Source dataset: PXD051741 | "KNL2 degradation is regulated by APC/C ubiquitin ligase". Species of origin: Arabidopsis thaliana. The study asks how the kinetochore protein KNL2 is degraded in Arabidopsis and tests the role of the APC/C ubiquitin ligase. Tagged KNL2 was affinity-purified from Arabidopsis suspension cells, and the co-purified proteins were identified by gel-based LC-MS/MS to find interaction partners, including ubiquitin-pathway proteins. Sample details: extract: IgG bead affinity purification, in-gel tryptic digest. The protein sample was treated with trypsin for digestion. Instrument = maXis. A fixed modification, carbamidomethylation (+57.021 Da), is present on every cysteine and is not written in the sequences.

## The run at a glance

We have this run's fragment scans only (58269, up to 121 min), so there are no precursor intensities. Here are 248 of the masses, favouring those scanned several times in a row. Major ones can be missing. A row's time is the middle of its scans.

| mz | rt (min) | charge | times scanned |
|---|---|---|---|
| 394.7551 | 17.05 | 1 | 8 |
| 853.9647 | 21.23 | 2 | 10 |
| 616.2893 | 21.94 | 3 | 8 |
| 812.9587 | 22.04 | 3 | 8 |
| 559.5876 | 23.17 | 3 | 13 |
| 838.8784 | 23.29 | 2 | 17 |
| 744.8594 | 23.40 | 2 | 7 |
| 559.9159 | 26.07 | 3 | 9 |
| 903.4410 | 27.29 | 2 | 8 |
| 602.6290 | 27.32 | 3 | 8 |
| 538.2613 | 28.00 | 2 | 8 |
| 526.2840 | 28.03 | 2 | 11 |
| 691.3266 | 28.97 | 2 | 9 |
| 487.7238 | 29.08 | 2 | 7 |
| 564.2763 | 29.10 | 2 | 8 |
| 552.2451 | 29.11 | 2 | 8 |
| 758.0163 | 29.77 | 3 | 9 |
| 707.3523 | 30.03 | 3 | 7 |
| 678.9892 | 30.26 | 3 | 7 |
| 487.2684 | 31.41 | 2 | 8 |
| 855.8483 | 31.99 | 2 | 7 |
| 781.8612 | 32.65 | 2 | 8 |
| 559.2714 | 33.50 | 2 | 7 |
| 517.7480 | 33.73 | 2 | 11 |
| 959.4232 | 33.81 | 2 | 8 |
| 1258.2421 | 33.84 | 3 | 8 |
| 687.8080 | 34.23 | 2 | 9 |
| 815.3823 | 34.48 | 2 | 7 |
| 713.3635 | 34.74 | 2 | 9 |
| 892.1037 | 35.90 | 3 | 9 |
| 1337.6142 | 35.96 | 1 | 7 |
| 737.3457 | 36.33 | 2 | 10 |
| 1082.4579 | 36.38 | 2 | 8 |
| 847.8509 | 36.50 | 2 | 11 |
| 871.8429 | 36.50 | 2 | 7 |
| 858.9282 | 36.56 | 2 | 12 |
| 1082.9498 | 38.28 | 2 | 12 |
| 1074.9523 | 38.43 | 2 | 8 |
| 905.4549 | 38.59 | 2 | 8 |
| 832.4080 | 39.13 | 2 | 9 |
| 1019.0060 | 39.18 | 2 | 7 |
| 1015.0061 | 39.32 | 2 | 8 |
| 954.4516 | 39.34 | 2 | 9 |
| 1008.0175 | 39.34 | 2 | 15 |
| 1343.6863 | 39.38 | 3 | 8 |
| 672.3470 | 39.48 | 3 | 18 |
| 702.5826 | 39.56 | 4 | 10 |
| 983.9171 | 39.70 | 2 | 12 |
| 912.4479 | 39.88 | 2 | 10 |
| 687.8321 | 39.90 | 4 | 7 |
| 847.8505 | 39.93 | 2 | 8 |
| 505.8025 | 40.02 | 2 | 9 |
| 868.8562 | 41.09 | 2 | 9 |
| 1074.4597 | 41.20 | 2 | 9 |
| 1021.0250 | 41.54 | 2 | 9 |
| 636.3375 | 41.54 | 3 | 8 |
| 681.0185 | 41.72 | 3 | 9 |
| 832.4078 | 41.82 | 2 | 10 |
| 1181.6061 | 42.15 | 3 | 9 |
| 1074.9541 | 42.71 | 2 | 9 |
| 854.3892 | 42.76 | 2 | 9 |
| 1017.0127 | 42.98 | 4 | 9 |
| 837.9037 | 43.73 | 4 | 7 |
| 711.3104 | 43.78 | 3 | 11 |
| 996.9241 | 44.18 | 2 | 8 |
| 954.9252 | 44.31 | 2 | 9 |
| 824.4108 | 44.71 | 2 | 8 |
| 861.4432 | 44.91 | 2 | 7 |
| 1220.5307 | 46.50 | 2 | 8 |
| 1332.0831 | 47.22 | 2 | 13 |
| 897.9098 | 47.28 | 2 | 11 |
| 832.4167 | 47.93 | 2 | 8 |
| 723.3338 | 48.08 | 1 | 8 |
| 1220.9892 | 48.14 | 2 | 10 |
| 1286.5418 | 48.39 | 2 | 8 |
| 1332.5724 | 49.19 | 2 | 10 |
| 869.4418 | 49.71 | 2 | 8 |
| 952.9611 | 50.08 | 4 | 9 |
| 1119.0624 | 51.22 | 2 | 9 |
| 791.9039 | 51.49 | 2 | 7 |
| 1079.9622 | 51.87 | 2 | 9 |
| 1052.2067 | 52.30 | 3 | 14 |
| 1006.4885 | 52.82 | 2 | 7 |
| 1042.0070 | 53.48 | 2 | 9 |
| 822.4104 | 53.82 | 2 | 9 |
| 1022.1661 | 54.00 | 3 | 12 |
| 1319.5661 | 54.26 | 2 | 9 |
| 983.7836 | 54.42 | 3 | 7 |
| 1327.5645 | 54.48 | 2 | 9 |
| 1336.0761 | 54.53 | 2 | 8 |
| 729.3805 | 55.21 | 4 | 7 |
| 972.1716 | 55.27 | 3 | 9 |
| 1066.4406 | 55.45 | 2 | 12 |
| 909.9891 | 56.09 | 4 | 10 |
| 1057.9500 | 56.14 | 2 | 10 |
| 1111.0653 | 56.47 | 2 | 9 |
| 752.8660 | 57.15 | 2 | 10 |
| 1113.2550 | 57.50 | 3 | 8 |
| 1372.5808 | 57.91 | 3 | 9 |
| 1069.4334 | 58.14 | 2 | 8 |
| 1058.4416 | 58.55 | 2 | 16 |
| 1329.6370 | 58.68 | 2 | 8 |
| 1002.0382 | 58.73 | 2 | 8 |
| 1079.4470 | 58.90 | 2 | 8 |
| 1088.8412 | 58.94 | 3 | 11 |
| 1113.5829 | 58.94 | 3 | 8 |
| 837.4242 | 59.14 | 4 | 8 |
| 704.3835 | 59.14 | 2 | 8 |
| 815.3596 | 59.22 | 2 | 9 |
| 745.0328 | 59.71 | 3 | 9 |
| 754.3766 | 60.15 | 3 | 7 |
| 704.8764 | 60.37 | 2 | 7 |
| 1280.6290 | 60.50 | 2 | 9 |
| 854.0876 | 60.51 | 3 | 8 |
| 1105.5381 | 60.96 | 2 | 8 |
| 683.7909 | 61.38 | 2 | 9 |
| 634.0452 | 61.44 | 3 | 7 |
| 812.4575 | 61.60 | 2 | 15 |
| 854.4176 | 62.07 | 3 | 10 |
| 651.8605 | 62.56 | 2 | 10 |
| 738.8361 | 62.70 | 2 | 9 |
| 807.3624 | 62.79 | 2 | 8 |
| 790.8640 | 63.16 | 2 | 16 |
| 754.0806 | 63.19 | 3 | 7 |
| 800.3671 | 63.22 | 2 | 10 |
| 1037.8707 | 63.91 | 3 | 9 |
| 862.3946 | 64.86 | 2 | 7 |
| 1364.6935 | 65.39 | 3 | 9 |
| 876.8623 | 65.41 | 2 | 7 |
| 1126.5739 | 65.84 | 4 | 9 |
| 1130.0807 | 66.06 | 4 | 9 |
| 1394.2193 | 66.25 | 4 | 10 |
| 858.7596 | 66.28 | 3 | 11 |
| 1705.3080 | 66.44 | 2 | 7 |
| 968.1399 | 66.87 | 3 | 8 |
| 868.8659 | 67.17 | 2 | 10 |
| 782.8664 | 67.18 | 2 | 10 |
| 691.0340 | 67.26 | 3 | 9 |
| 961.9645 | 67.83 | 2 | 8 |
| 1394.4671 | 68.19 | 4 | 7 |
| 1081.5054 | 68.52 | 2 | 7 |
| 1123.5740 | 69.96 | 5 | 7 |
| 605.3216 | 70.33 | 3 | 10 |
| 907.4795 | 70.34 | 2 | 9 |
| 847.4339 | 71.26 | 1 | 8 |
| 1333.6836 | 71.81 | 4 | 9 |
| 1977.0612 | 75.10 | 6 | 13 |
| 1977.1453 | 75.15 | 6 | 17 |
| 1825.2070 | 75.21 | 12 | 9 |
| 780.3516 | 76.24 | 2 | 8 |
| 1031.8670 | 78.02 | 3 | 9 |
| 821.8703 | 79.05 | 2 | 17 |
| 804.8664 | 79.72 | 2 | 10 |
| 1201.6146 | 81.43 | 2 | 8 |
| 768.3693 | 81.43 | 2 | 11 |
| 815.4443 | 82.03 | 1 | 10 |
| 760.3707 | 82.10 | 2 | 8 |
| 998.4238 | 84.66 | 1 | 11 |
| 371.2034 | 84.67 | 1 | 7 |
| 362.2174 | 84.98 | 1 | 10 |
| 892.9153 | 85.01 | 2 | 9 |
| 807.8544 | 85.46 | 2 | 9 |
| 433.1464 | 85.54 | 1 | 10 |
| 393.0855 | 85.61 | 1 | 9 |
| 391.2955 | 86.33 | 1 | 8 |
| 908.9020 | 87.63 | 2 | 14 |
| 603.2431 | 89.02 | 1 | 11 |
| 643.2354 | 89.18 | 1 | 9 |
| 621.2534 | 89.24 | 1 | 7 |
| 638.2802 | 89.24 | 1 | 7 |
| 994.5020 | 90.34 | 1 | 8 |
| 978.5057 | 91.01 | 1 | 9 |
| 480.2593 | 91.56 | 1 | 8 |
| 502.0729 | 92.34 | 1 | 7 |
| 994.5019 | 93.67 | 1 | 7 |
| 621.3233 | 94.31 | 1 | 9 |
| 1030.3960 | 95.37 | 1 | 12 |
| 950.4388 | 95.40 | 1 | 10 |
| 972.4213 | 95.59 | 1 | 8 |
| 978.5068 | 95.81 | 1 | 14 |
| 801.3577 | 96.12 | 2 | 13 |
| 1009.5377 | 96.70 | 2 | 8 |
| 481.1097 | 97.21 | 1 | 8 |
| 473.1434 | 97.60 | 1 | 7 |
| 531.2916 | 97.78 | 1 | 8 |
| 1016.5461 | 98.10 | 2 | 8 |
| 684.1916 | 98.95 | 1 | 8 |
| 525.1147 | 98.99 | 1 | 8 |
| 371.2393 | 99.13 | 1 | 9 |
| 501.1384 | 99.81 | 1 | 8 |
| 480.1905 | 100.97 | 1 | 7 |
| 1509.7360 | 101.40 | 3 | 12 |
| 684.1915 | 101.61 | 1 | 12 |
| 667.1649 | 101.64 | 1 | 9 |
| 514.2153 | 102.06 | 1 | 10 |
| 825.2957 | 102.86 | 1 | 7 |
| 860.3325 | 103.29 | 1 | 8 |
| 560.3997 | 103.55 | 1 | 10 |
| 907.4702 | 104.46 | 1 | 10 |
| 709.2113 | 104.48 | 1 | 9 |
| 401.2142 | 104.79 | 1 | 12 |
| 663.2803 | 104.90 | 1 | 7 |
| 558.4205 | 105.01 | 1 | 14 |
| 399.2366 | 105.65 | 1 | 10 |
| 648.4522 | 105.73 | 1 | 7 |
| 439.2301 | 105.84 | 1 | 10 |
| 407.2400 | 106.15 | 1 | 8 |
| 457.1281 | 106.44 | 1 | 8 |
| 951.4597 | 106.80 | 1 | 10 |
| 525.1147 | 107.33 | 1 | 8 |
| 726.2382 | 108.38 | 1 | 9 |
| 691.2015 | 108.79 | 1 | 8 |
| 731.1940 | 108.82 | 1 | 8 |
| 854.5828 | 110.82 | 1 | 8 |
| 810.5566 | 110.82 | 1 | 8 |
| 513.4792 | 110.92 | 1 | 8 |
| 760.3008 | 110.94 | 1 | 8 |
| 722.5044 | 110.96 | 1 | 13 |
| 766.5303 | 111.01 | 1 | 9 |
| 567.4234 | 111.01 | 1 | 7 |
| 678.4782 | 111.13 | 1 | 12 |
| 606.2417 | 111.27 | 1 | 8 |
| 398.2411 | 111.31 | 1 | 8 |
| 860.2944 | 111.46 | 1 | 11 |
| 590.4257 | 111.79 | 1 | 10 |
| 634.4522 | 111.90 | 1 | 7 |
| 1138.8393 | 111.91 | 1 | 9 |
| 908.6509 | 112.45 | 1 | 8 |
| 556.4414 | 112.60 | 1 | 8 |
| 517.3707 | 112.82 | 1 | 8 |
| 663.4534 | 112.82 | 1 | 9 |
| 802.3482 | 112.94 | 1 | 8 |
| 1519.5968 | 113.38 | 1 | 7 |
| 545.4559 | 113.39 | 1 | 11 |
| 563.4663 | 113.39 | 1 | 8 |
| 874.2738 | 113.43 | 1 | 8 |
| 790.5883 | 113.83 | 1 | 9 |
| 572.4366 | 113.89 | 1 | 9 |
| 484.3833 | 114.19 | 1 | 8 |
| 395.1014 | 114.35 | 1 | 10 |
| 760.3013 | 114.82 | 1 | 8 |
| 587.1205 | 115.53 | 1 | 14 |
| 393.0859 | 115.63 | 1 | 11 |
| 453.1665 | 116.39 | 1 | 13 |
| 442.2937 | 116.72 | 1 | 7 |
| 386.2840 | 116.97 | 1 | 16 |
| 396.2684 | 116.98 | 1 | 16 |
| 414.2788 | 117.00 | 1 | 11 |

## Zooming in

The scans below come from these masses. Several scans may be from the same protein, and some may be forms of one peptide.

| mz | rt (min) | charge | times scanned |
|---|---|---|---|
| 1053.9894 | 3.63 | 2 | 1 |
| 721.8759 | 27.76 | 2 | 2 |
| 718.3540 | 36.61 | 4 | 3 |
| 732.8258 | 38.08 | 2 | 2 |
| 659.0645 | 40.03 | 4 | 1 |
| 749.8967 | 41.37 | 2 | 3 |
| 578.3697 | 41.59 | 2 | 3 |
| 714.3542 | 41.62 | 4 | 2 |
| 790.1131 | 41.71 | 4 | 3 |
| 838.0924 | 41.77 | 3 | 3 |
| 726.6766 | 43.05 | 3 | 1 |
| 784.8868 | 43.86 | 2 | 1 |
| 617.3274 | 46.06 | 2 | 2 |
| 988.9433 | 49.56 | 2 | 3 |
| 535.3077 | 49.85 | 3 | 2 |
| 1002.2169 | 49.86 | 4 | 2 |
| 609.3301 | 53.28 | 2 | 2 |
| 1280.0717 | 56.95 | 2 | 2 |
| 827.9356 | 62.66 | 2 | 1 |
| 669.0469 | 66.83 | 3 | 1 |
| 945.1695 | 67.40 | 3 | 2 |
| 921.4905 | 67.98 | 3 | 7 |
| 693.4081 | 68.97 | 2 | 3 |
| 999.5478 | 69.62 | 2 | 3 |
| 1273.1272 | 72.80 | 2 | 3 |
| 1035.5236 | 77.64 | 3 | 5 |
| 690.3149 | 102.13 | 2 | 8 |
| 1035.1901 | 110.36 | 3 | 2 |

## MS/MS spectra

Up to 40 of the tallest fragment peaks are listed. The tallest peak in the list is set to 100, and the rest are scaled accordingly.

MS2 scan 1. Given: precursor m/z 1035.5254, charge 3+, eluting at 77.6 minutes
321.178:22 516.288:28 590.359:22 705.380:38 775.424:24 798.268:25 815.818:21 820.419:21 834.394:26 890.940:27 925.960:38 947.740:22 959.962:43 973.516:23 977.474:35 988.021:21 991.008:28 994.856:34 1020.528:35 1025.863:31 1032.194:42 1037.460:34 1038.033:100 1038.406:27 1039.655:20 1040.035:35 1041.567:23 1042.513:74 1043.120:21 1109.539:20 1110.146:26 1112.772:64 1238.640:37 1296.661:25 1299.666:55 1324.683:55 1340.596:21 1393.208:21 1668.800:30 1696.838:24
Identified fragments:
b20-H2O++	1042.513
b13	1324.683
b18-NH3++	925.960
y24-NH3++	1238.640
b17++	890.940
b16++	834.394
y8	775.424
y6	590.359
y3	321.178
Interpretation: KGEEAPSLGLDQVLDDLSSFDLANGLVSSK, probability 0.60
From: GTPase LSG1-1 (LSG1-1, Q9SHS8), if the peptide is right

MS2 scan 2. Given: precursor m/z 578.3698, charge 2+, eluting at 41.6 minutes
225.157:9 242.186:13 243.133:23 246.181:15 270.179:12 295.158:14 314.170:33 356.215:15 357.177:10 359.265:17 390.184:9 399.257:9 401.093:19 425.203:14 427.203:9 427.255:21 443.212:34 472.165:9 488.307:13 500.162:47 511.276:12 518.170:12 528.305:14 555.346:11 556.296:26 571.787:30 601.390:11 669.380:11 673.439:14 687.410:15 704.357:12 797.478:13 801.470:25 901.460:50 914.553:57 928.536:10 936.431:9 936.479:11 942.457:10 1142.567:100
Identified fragments:
y8	914.553
int(EALE)	443.212
int(LEA)	314.170
y7	801.470
int(LEAL)	427.255
y3	359.265
y2	246.181
int(LEI)	356.215
b7	797.478
y4	488.307
b2	242.186
b5	555.346
y5	601.390
b2-NH3	225.157
Interpretation: LKLEALEIVK, probability 0.99
From: GTPase LSG1-1 (LSG1-1, Q9SHS8)

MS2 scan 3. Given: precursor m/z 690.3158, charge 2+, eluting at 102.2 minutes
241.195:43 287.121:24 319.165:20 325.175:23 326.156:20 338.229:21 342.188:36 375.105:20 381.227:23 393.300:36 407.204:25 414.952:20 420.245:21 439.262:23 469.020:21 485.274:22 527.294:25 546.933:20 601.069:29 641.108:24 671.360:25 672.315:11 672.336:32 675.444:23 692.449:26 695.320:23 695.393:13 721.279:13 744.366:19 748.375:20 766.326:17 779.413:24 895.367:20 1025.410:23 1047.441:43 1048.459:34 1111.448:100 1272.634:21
Identified fragments:
b4	485.274
y6	895.367
y5	766.326
Interpretation: NTRLENMCWR, probability 0.35
From: Sucrose-phosphate synthase 1 (SPS1, Q94BT0), if the peptide is right

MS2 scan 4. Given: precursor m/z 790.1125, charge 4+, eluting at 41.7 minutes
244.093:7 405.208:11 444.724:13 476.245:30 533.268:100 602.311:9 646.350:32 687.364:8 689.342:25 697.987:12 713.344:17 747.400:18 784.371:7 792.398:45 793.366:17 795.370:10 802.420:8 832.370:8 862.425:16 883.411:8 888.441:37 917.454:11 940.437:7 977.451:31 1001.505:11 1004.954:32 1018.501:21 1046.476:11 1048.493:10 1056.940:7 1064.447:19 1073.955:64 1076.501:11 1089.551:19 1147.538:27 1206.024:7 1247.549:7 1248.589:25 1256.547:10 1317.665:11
Identified fragments:
y5	533.268
b17++	1004.954
y6	646.350
y9	977.451
y4	476.245
y7	747.400
b6	713.344
y8	862.425
b18-H2O++	1046.476
y3	405.208
b22++	1256.547
y10	1048.493
b15++	883.411
int(EN)	244.093
b21++	1206.024
b16++	940.437
b22-H2O++	1247.549
Interpretation: LPHFAM[Oxidation]PPEITRDDENETADDTLGAETR, probability 0.90
From: GTPase LSG1-1 (LSG1-1, Q9SHS8)

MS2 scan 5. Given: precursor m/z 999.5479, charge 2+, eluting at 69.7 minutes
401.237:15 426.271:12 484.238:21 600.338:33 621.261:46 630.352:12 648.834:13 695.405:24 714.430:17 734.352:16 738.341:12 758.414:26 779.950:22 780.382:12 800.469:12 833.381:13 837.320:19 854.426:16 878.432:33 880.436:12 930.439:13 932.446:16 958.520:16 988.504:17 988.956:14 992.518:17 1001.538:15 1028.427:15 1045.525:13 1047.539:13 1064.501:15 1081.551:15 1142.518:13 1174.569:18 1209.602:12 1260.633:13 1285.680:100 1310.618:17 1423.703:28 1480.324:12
Identified fragments:
y11	1285.680
y5	621.261
b6	600.338
b7-H2O	695.405
y6	734.352
int(ISSI)	401.237
b4	426.271
Interpretation: ALQISSIPDILLLPSDM[Oxidation]R, probability 0.90
From: DNA polymerase alpha subunit B (AT9943_LOCUS4880, A0A7G2E419)

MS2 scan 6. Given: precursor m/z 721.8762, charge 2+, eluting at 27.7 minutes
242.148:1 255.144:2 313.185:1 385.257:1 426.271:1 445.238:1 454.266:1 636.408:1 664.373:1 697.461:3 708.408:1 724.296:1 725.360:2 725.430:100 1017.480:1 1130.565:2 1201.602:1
Identified fragments:
y11	1130.565
b4	426.271
y12	1201.602
b3	313.185
b2	242.148
y10	1017.480
y4	445.238
Interpretation: IQAIGSEAEVNPSK, probability 0.90
From: folate gamma-glutamyl hydrolase (AT9943_LOCUS5850, A0A7G2E3Y8)

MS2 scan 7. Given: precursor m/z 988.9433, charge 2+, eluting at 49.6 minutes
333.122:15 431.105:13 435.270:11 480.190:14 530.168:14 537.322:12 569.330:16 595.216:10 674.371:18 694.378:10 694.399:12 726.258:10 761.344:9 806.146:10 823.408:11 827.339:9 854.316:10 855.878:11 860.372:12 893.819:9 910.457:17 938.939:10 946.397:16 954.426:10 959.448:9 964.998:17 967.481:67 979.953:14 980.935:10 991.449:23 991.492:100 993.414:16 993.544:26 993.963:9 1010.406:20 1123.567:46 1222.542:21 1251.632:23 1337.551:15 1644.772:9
Identified fragments:
y9	967.481
y11	1123.567
y12	1251.632
b9	1010.406
y8	910.457
b3	333.122
b4	480.190
y3	435.270
b6	726.258
b7	854.316
b5	595.216
y15	1644.772
Interpretation: GQM[Oxidation]FDMQGVGSEGTTFLR, probability 0.99
From: Putative elongation factor TypA-like SVR3, chloroplastic (SVR3, F4K410)

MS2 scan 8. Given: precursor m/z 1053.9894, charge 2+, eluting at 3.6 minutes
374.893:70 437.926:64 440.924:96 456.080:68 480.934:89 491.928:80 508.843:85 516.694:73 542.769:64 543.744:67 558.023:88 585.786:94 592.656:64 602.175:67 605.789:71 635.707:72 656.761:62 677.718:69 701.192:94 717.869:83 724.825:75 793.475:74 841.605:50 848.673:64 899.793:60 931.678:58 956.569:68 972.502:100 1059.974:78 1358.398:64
Identified fragments: -
Interpretation: unassigned

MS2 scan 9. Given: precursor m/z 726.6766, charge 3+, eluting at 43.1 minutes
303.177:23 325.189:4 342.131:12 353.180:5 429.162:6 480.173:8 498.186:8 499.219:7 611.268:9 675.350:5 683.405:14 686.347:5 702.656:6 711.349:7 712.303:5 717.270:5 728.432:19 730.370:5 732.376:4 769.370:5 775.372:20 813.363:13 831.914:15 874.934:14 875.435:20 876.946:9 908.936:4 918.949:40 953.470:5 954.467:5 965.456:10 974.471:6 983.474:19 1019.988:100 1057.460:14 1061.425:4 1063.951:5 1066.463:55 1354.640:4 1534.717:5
Identified fragments:
y15++	918.949
y2	303.177
y14++	875.435
y12++	775.372
y16++	983.474
y13++	831.914
b3	342.131
b6-H2O	611.268
b5-H2O	498.186
y11++	711.349
y16-H2O++	974.471
b4	429.162
Interpretation: DPESSIQFVENRPFNDQR, probability 0.90
From: Trifunctional UDP-glucose 4,6-dehydratase/UDP-4-keto-6-deoxy-D-glucose 3,5-epimerase/UDP-4-keto-L-rhamnose-reductase RHM2 (RHM2, Q9LPG6)

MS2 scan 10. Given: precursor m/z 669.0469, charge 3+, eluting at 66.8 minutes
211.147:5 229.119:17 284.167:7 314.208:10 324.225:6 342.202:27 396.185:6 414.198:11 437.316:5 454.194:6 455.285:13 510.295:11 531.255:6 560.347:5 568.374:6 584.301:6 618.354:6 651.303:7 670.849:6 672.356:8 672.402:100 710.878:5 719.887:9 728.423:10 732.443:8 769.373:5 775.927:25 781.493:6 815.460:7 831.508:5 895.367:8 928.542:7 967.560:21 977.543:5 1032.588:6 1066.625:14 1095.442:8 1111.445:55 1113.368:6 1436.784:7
Identified fragments:
b3	342.202
y15++	775.927
y9	967.560
b2	229.119
y10	1066.625
b4	455.285
int(LN[Deamidated]GQ)	414.198
a3	314.208
y2	284.167
b5	568.374
y7	781.493
y14-NH3++	710.878
Interpretation: LDILLN[Deamidated]GQAVDALATIVHK, probability 0.85
From: Translation factor GUF1 homolog, mitochondrial (At5g39900, Q9FLE4)

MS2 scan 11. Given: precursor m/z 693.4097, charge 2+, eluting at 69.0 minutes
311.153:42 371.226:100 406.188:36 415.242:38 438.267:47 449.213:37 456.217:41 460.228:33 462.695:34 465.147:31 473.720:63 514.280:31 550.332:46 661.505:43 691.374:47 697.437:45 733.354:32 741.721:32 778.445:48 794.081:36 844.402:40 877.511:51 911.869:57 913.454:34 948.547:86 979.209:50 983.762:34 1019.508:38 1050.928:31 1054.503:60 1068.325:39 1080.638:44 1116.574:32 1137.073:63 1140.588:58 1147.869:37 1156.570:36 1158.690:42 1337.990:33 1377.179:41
Identified fragments:
y8	948.547
y7	877.511
y6	778.445
b4	438.267
y4	550.332
y10	1158.690
Interpretation: LNPLAVVEVLYR, probability 0.90
From: Pentatricopeptide repeat-containing protein At5g01110 (At5g01110, Q9LFC5)

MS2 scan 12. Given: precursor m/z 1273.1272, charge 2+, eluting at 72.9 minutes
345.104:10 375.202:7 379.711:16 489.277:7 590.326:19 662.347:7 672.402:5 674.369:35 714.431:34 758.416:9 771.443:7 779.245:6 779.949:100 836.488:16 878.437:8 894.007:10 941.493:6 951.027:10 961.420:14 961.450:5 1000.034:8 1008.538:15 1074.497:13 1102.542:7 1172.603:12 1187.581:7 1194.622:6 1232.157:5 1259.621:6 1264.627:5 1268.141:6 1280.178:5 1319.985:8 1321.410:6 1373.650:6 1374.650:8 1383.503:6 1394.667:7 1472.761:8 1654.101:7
Identified fragments:
y8	961.420
y9	1074.497
b11	1172.603
y12 isotope	1374.650
y10	1187.581
y20++	1102.542
y3	375.202
y12	1373.650
prec-NH3++	1264.627
Interpretation: VLESVTEVSDIDAIIEQAEEAER, probability 0.90
From: GTPase LSG1-1 (LSG1-1, Q9SHS8) (or a close relative)

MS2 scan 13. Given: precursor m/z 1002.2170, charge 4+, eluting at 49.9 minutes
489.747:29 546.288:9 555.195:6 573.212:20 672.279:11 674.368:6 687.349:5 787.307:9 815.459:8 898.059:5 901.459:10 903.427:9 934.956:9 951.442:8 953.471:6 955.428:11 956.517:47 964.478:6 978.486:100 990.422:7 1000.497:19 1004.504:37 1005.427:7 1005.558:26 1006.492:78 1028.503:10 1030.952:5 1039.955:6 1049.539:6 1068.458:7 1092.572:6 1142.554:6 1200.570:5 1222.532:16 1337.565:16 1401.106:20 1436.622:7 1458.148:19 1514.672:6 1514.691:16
Identified fragments:
y9	978.486
y9++	489.747
b27++	1458.148
b25++	1337.565
b28++	1514.691
b9	1028.503
y10++	546.288
b20++	1068.458
b18++	990.422
y18++	964.478
y22++	1142.554
y20++	1049.539
b19++	1039.955
b19-H2O++	1030.952
Interpretation: FIHVSTDEVYGETDEDAAVGNHEASQLLPTNPYSATK, probability 0.90
From: Trifunctional UDP-glucose 4,6-dehydratase/UDP-4-keto-6-deoxy-D-glucose 3,5-epimerase/UDP-4-keto-L-rhamnose-reductase RHM2 (RHM2, Q9LPG6)

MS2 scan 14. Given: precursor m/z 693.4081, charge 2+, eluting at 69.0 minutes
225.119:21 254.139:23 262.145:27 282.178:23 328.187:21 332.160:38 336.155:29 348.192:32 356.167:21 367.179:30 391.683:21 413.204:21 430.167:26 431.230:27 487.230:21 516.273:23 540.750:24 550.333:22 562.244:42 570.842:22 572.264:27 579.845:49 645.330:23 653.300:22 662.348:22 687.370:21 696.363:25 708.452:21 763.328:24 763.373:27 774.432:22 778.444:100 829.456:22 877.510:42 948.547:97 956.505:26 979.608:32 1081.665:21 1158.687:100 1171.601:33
The same precursor as scan 11 and at about the same time. Shared peaks include that scan's y4, y6, y7, y8 and y10.
Identified fragments:
y6	778.444
y10	1158.687
y8	948.547
y10++	579.845
y7	877.510
int(PLA)	282.178
y5-NH3	662.348
y4	550.333
y10-H2O++	570.842
int(VVE)	328.187
Interpretation: LNPLAVVEVLYR, probability 0.90
From: Pentatricopeptide repeat-containing protein At5g01110 (At5g01110, Q9LFC5)

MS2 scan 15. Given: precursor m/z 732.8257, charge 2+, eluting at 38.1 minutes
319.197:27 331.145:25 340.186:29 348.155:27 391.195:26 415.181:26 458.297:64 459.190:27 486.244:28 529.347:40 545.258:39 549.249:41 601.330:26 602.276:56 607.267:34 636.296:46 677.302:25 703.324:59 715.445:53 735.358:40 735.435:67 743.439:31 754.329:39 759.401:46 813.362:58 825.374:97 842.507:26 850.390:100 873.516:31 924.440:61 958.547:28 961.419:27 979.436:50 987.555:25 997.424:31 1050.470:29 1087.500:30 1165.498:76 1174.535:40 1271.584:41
Identified fragments:
y8	850.390
y11	1165.498
y7	703.324
y6	602.276
y9	979.436
y5	545.258
y10	1050.470
y9-H2O	961.419
int(AEF)	348.155
b4	415.181
Interpretation: DAIDAEFTGPDGEK, probability 0.99
From: GTPase Der (AXX17_At3g12040, A0A178VLJ5)

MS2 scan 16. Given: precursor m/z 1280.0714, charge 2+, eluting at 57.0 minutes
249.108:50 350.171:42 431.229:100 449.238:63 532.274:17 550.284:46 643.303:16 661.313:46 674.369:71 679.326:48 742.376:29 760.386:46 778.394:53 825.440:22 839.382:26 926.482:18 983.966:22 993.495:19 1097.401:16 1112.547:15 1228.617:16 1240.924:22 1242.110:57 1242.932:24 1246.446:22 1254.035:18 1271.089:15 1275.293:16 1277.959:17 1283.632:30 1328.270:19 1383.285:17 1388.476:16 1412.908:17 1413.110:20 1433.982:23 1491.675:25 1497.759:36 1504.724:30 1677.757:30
Identified fragments:
prec-H2O++	1271.089
Interpretation: SITSGYASFDYEDAEYQASDLVK, probability 0.60
From: Translation factor GUF1 homolog, mitochondrial (At5g39900, Q9FLE4), if the peptide is right

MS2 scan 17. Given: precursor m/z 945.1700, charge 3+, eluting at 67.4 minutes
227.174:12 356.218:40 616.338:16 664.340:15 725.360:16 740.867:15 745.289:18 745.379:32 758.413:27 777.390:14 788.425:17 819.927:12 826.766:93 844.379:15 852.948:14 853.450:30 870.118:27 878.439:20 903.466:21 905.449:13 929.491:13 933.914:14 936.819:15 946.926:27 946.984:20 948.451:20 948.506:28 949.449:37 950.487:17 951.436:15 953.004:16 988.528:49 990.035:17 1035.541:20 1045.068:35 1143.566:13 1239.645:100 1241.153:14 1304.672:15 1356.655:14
Identified fragments:
y23++	1239.645
y23+++	826.766
y19++	988.528
b3	356.218
y20++	1045.068
b6	745.379
y15++	788.425
b5	616.338
y18++	953.004
y16++	852.948
b8	929.491
b2	227.174
Interpretation: LLEPYEIATVEVPEAHMGPVVELLGK, probability 0.90
From: Putative elongation factor TypA-like SVR3, chloroplastic (SVR3, F4K410)

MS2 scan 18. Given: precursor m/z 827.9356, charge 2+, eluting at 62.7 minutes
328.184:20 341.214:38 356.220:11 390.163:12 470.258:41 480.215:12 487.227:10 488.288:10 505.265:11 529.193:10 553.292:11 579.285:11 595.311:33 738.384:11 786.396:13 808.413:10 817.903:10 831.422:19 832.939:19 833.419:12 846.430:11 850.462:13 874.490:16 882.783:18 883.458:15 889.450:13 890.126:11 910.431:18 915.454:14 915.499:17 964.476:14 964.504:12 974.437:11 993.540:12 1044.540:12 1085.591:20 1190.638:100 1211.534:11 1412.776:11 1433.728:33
Identified fragments:
b13-H2O	1433.728
b3	328.184
y8	850.462
y9	964.504
Interpretation: LDVVTYNTLLDGFGK, probability 0.60
From: Pentatricopeptide repeat-containing protein At5g01110 (At5g01110, Q9LFC5), if the peptide is right

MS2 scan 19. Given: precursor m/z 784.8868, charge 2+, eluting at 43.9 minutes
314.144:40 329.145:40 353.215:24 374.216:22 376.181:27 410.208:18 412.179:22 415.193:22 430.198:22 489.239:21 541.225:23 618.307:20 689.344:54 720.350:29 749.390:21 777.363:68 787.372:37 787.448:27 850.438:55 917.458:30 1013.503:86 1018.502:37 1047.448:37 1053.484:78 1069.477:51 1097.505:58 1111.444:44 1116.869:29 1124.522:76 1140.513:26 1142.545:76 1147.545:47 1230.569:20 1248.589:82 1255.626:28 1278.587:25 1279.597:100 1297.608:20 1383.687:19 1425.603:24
Identified fragments:
y8	1013.503
b11-H2O	1248.589
y9	1142.545
y9-H2O	1124.522
y7	850.438
b3	314.144
y10	1255.626
int(EYTF)	541.225
y3	374.216
y6	749.390
y4	489.239
y11	1383.687
Interpretation: GQQLEYTFIDAQR, probability 0.99
From: Translation factor GUF1 homolog, mitochondrial (At5g39900, Q9FLE4)

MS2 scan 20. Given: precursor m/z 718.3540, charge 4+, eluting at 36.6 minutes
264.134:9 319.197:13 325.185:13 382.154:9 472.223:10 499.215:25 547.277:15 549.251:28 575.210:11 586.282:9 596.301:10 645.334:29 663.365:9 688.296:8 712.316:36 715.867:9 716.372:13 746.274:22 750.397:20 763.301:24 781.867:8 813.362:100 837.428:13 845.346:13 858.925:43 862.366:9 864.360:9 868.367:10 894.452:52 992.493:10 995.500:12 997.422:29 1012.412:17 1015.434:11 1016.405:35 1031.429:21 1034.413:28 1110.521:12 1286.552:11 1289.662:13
Identified fragments:
y10	894.452
b12++	645.334
y8	750.397
b10++	547.277
b12	1289.662
y3	319.197
int(PIN)	325.185
y9	837.428
y11	995.500
y12	1110.521
b9	992.493
int(PINM[Oxidation])	472.223
y7	663.365
int(PINM[Oxidation]DT)	688.296
Interpretation: LFAIHHDSATPVPINM[Oxidation]DTGSSSSGITAK, probability 0.90
From: GTPase LSG1-1 (LSG1-1, Q9SHS8)

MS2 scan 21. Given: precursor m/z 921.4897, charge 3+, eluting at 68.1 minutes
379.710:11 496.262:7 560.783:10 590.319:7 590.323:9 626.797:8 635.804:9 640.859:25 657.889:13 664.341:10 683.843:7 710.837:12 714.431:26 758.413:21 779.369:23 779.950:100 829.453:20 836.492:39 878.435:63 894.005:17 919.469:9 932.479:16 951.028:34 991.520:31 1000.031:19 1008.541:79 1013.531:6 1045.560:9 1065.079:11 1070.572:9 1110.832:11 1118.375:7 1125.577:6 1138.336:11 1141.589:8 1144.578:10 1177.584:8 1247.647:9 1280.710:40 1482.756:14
Identified fragments:
y12	1280.710
y12++	640.859
b14	1482.756
y10	1070.572
Interpretation: SPIPNTPSFNQSLVPLGFLNQAPAPR, probability 0.60
From: Pentatricopeptide repeat-containing protein At1g26460, mitochondrial (At1g26460, Q9FZD1), if the peptide is right

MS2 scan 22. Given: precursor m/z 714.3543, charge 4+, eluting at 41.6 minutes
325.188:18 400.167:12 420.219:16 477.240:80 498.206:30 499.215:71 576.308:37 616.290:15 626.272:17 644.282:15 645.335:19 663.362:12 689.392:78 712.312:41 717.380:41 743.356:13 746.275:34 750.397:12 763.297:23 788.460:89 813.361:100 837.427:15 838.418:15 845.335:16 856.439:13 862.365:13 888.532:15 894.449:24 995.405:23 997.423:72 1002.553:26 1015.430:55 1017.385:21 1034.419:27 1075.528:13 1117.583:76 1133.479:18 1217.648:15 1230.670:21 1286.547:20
Compared with scan 20, the neutral mass is about 16.00 Da lighter. Recurring here: scan 20's b12++, y7, y8, y9 and y10.
Identified fragments:
y10	894.449
b12++	645.335
y9	837.427
b10-H2O	1075.528
y8	750.397
y7	663.362
Interpretation: LFAIHHDSATPVPINMDTGSSSSGITAK, probability 0.60
From: GTPase LSG1-1 (LSG1-1, Q9SHS8), if the peptide is right

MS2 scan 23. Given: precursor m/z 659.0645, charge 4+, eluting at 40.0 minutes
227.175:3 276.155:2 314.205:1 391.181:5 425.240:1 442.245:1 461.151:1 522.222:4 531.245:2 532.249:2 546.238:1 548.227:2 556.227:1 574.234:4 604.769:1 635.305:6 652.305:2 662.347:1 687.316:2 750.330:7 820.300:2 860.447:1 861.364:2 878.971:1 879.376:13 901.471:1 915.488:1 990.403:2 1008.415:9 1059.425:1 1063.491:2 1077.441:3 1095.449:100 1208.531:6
Identified fragments: -
Interpretation: unidentified

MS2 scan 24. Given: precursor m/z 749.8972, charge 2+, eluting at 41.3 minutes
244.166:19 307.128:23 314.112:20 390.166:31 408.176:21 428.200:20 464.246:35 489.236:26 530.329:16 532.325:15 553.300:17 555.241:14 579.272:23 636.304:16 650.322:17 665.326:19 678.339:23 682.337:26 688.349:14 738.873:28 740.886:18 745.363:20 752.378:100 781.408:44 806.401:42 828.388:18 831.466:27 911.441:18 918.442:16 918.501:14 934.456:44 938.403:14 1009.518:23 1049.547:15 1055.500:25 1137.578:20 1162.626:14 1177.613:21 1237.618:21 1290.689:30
Identified fragments:
y11	1290.689
b9	1055.500
b11-H2O	1237.618
y10	1177.613
y2	244.166
b6	665.326
prec-H2O++	740.886
b7	828.388
Interpretation: HAIEDVYNISLPK, probability 0.99
From: GTPase LSG1-1 (LSG1-1, Q9SHS8)

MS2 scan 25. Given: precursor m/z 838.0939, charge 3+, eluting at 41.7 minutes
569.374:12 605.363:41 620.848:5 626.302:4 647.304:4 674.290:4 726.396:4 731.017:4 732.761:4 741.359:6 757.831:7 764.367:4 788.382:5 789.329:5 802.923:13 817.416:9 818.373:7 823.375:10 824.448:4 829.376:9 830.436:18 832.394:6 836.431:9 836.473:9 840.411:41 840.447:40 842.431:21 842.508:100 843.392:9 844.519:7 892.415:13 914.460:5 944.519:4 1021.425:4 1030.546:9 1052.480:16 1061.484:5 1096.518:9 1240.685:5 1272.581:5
Identified fragments:
y8	830.436
y10	1030.546
y12++	620.848
y12	1240.685
b10	1061.484
b12	1272.581
y14++	726.396
Interpretation: NDTKPSSIM[Oxidation]APNPISLPSGISNQK, probability 0.60
From: GBF-interacting protein 1 (GIP1, Q8VZS6), if the peptide is right

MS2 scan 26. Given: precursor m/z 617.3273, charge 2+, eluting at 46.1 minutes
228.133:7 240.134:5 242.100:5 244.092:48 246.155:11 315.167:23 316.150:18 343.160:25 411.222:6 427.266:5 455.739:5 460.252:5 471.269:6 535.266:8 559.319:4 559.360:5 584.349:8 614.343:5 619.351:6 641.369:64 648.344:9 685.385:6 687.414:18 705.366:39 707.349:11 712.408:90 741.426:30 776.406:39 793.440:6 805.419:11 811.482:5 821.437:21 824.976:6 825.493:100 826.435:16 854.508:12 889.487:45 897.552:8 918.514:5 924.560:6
Identified fragments:
y7-CH4SO	741.426
b3	316.150
y8-CH4SO	854.508
y2	246.155
y7	805.419
b4-H2O	411.222
y4	460.252
y8	918.514
y5	559.319
Interpretation: SDLIVM[Oxidation]VVDAR, probability 0.90
From: GTPase LSG1-1 (LSG1-1, Q9SHS8) (or a close relative)

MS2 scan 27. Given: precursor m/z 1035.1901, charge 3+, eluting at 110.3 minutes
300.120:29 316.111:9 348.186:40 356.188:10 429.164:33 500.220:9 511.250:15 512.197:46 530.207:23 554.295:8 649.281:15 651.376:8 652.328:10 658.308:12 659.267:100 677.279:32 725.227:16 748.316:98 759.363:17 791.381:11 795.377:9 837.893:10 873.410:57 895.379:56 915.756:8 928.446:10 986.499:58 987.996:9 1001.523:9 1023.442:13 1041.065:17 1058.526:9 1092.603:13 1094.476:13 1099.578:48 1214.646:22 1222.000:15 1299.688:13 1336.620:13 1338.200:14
Identified fragments:
b6-H2O	659.267
b7	748.316
y8	986.499
y7	873.410
b8	895.379
y9	1099.578
b5-H2O	512.197
y3	348.186
b4	429.164
b6	677.279
b3	300.120
b5	530.207
y18++	1041.065
y6	759.363
y4	511.250
a6	649.281
y23++	1338.200
b10	1094.476
y11	1299.688
b12	1336.620
b9	1023.442
y5	658.308
int(DAE)	316.111
Interpretation: [Acetyl]-ADAETFAFQAEINQLLSLIINTFYSNK, probability 0.99
From: Heat shock protein 90-2 (HSP90-2, P55737) (or a close relative)

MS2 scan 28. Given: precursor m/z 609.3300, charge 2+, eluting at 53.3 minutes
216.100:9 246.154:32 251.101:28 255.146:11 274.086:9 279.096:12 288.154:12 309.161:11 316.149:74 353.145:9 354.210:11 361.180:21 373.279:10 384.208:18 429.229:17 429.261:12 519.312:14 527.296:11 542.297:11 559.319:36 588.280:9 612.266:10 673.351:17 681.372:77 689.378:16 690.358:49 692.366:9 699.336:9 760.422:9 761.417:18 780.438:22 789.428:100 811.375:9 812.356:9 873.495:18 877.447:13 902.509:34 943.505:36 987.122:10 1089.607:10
Compared with scan 26, this peptide measures about 15.99 Da lighter. The peaks in common include scan 26's b3, y2 and y5. Shifted by that mass: scan 26's y7 to 789.428, y8 to 902.509.
Identified fragments:
y7	789.428
b3	316.149
y6	690.358
y5	559.319
y8	902.509
y2	246.154
y3	361.180
b4	429.229
a3	288.154
y5-NH3	542.297
Interpretation: SDLIVMVVDAR, probability 0.99
From: GTPase LSG1-1 (LSG1-1, Q9SHS8) (or a close relative)

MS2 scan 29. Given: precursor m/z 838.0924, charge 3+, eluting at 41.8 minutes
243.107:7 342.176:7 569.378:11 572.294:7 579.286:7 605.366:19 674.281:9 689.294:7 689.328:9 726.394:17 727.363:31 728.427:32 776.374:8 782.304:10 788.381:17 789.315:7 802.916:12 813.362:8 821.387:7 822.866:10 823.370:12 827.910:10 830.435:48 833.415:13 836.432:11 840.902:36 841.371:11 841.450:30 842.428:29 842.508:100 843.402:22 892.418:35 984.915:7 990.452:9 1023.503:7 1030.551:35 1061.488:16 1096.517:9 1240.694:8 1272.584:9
Identified fragments:
y8	830.435
y10	1030.551
y14++	726.394
b10	1061.488
b16-NH3++	833.415
b9	990.452
b12	1272.584
b15-H2O++	776.374
y12	1240.694
Interpretation: NDTKPSSIM[Oxidation]APNPISLPSGISNQK, probability 0.60
From: GBF-interacting protein 1 (GIP1, Q8VZS6), if the peptide is right

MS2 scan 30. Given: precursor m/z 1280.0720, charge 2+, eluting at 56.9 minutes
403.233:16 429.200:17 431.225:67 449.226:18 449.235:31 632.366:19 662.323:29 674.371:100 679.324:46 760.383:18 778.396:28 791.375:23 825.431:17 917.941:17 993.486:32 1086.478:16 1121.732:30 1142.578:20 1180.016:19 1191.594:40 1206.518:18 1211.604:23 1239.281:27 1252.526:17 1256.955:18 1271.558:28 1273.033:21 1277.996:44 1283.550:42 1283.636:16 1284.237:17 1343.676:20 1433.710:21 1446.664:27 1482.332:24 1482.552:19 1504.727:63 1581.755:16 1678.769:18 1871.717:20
Identified fragments:
b7-H2O	662.323
prec-NH3++	1271.558
y6	632.366
y21++	1180.016
Interpretation: SITSGYASFDYEDAEYQASDLVK, probability 0.60
From: Translation factor GUF1 homolog, mitochondrial (At5g39900, Q9FLE4), if the peptide is right

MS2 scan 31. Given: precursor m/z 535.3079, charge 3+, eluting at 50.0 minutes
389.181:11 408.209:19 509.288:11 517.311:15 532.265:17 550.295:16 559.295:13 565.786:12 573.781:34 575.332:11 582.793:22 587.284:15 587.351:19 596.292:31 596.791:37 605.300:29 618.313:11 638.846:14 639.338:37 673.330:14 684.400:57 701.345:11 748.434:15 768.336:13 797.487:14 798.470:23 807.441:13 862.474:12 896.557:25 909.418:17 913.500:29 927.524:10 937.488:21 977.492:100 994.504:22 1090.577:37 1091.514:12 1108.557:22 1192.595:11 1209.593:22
Identified fragments:
y6	684.400
y8	896.557
y5	587.351
y9++	517.311
y7	797.487
b8	807.441
b10++	509.288
Interpretation: TGLGLEHVLPAVIER, probability 0.90
From: Translation factor GUF1 homolog, mitochondrial (At5g39900, Q9FLE4)

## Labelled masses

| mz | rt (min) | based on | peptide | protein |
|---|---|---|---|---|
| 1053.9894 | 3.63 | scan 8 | not assigned | - |
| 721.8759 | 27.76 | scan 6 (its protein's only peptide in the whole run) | IQAIGSEAEVNPSK | folate gamma-glutamyl hydrolase (A0A7G2E3Y8) (rests on one peptide) |
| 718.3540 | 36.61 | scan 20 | LFAIHHDSATPVPINM[Oxidation]DTGSSSSGITAK | LSG1-1 |
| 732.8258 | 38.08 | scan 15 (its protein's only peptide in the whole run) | DAIDAEFTGPDGEK | GTPase Der (A0A178VLJ5) (rests on one peptide) |
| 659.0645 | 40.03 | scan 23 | not assigned | - |
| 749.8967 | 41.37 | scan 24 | HAIEDVYNISLPK | LSG1-1 |
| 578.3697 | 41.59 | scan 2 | LKLEALEIVK | LSG1-1 |
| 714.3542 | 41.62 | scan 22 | LFAIHHDSATPVPINMDTGSSSSGITAK (uncertain) | LSG1-1, if the peptide is right |
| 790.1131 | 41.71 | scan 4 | LPHFAM[Oxidation]PPEITRDDENETADDTLGAETR | LSG1-1 |
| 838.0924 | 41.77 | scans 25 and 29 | NDTKPSSIM[Oxidation]APNPISLPSGISNQK (uncertain) | GIP1, if the peptide is right |
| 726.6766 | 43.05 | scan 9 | DPESSIQFVENRPFNDQR | RHM2 |
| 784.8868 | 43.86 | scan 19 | GQQLEYTFIDAQR | At5g39900 |
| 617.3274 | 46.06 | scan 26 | SDLIVM[Oxidation]VVDAR | LSG1-1 (or a close relative) |
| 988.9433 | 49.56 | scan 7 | GQM[Oxidation]FDMQGVGSEGTTFLR | SVR3 |
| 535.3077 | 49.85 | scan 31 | TGLGLEHVLPAVIER | At5g39900 |
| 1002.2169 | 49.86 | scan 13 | FIHVSTDEVYGETDEDAAVGNHEASQLLPTNPYSATK | RHM2 |
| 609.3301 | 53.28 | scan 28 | SDLIVMVVDAR | LSG1-1 (or a close relative) |
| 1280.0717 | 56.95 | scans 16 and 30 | SITSGYASFDYEDAEYQASDLVK (uncertain) | At5g39900, if the peptide is right |
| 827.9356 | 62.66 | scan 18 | LDVVTYNTLLDGFGK (uncertain) | At5g01110, if the peptide is right |
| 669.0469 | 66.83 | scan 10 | LDILLN[Deamidated]GQAVDALATIVHK | At5g39900 |
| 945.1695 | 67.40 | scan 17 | LLEPYEIATVEVPEAHMGPVVELLGK | SVR3 |
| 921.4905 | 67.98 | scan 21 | SPIPNTPSFNQSLVPLGFLNQAPAPR (uncertain) | At1g26460, if the peptide is right |
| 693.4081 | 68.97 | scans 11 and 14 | LNPLAVVEVLYR | At5g01110 |
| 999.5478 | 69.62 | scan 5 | ALQISSIPDILLLPSDM[Oxidation]R | DNA polymerase alpha subunit B (A0A7G2E419) |
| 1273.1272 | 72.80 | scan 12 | VLESVTEVSDIDAIIEQAEEAER | LSG1-1 (or a close relative) |
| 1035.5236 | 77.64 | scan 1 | KGEEAPSLGLDQVLDDLSSFDLANGLVSSK (uncertain) | LSG1-1, if the peptide is right |
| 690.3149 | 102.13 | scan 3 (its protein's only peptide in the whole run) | NTRLENMCWR (only a guess) | SPS1, if the peptide is right (rests on one peptide) |
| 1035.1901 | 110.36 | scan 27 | [Acetyl]-ADAETFAFQAEINQLLSLIINTFYSNK | HSP90-2 (or a close relative) |

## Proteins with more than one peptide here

- Scans 2, 4, 12, 20, 24, 26 and 28: 6 peptides of GTPase LSG1-1 (LSG1-1, Q9SHS8). These scans cover residues 38-88, 168-178, 277-286, 399-411 and 462-489 of its 537 residues. 2 of the peptides could also come from a close relative. Scans 1 and 22 may belong here too.
- Scans 7 and 17: 2 peptides of Putative elongation factor TypA-like SVR3, chloroplastic (SVR3, F4K410). These scans cover residues 473-498 and 501-518 of its 675 residues.
- Scans 9 and 13: 2 peptides of Trifunctional UDP-glucose 4,6-dehydratase/UDP-4-keto-6-deoxy-D-glucose 3,5-epimerase/UDP-4-keto-L-rhamnose-reductase RHM2 (RHM2, Q9LPG6). These scans cover residues 129-165 and 274-291 of its 667 residues.
- Scans 10, 19 and 31: 3 peptides of Translation factor GUF1 homolog, mitochondrial (At5g39900, Q9FLE4). These scans cover residues 231-245, 494-506 and 551-569 of its 663 residues. Scans 16 and 30 may belong here too.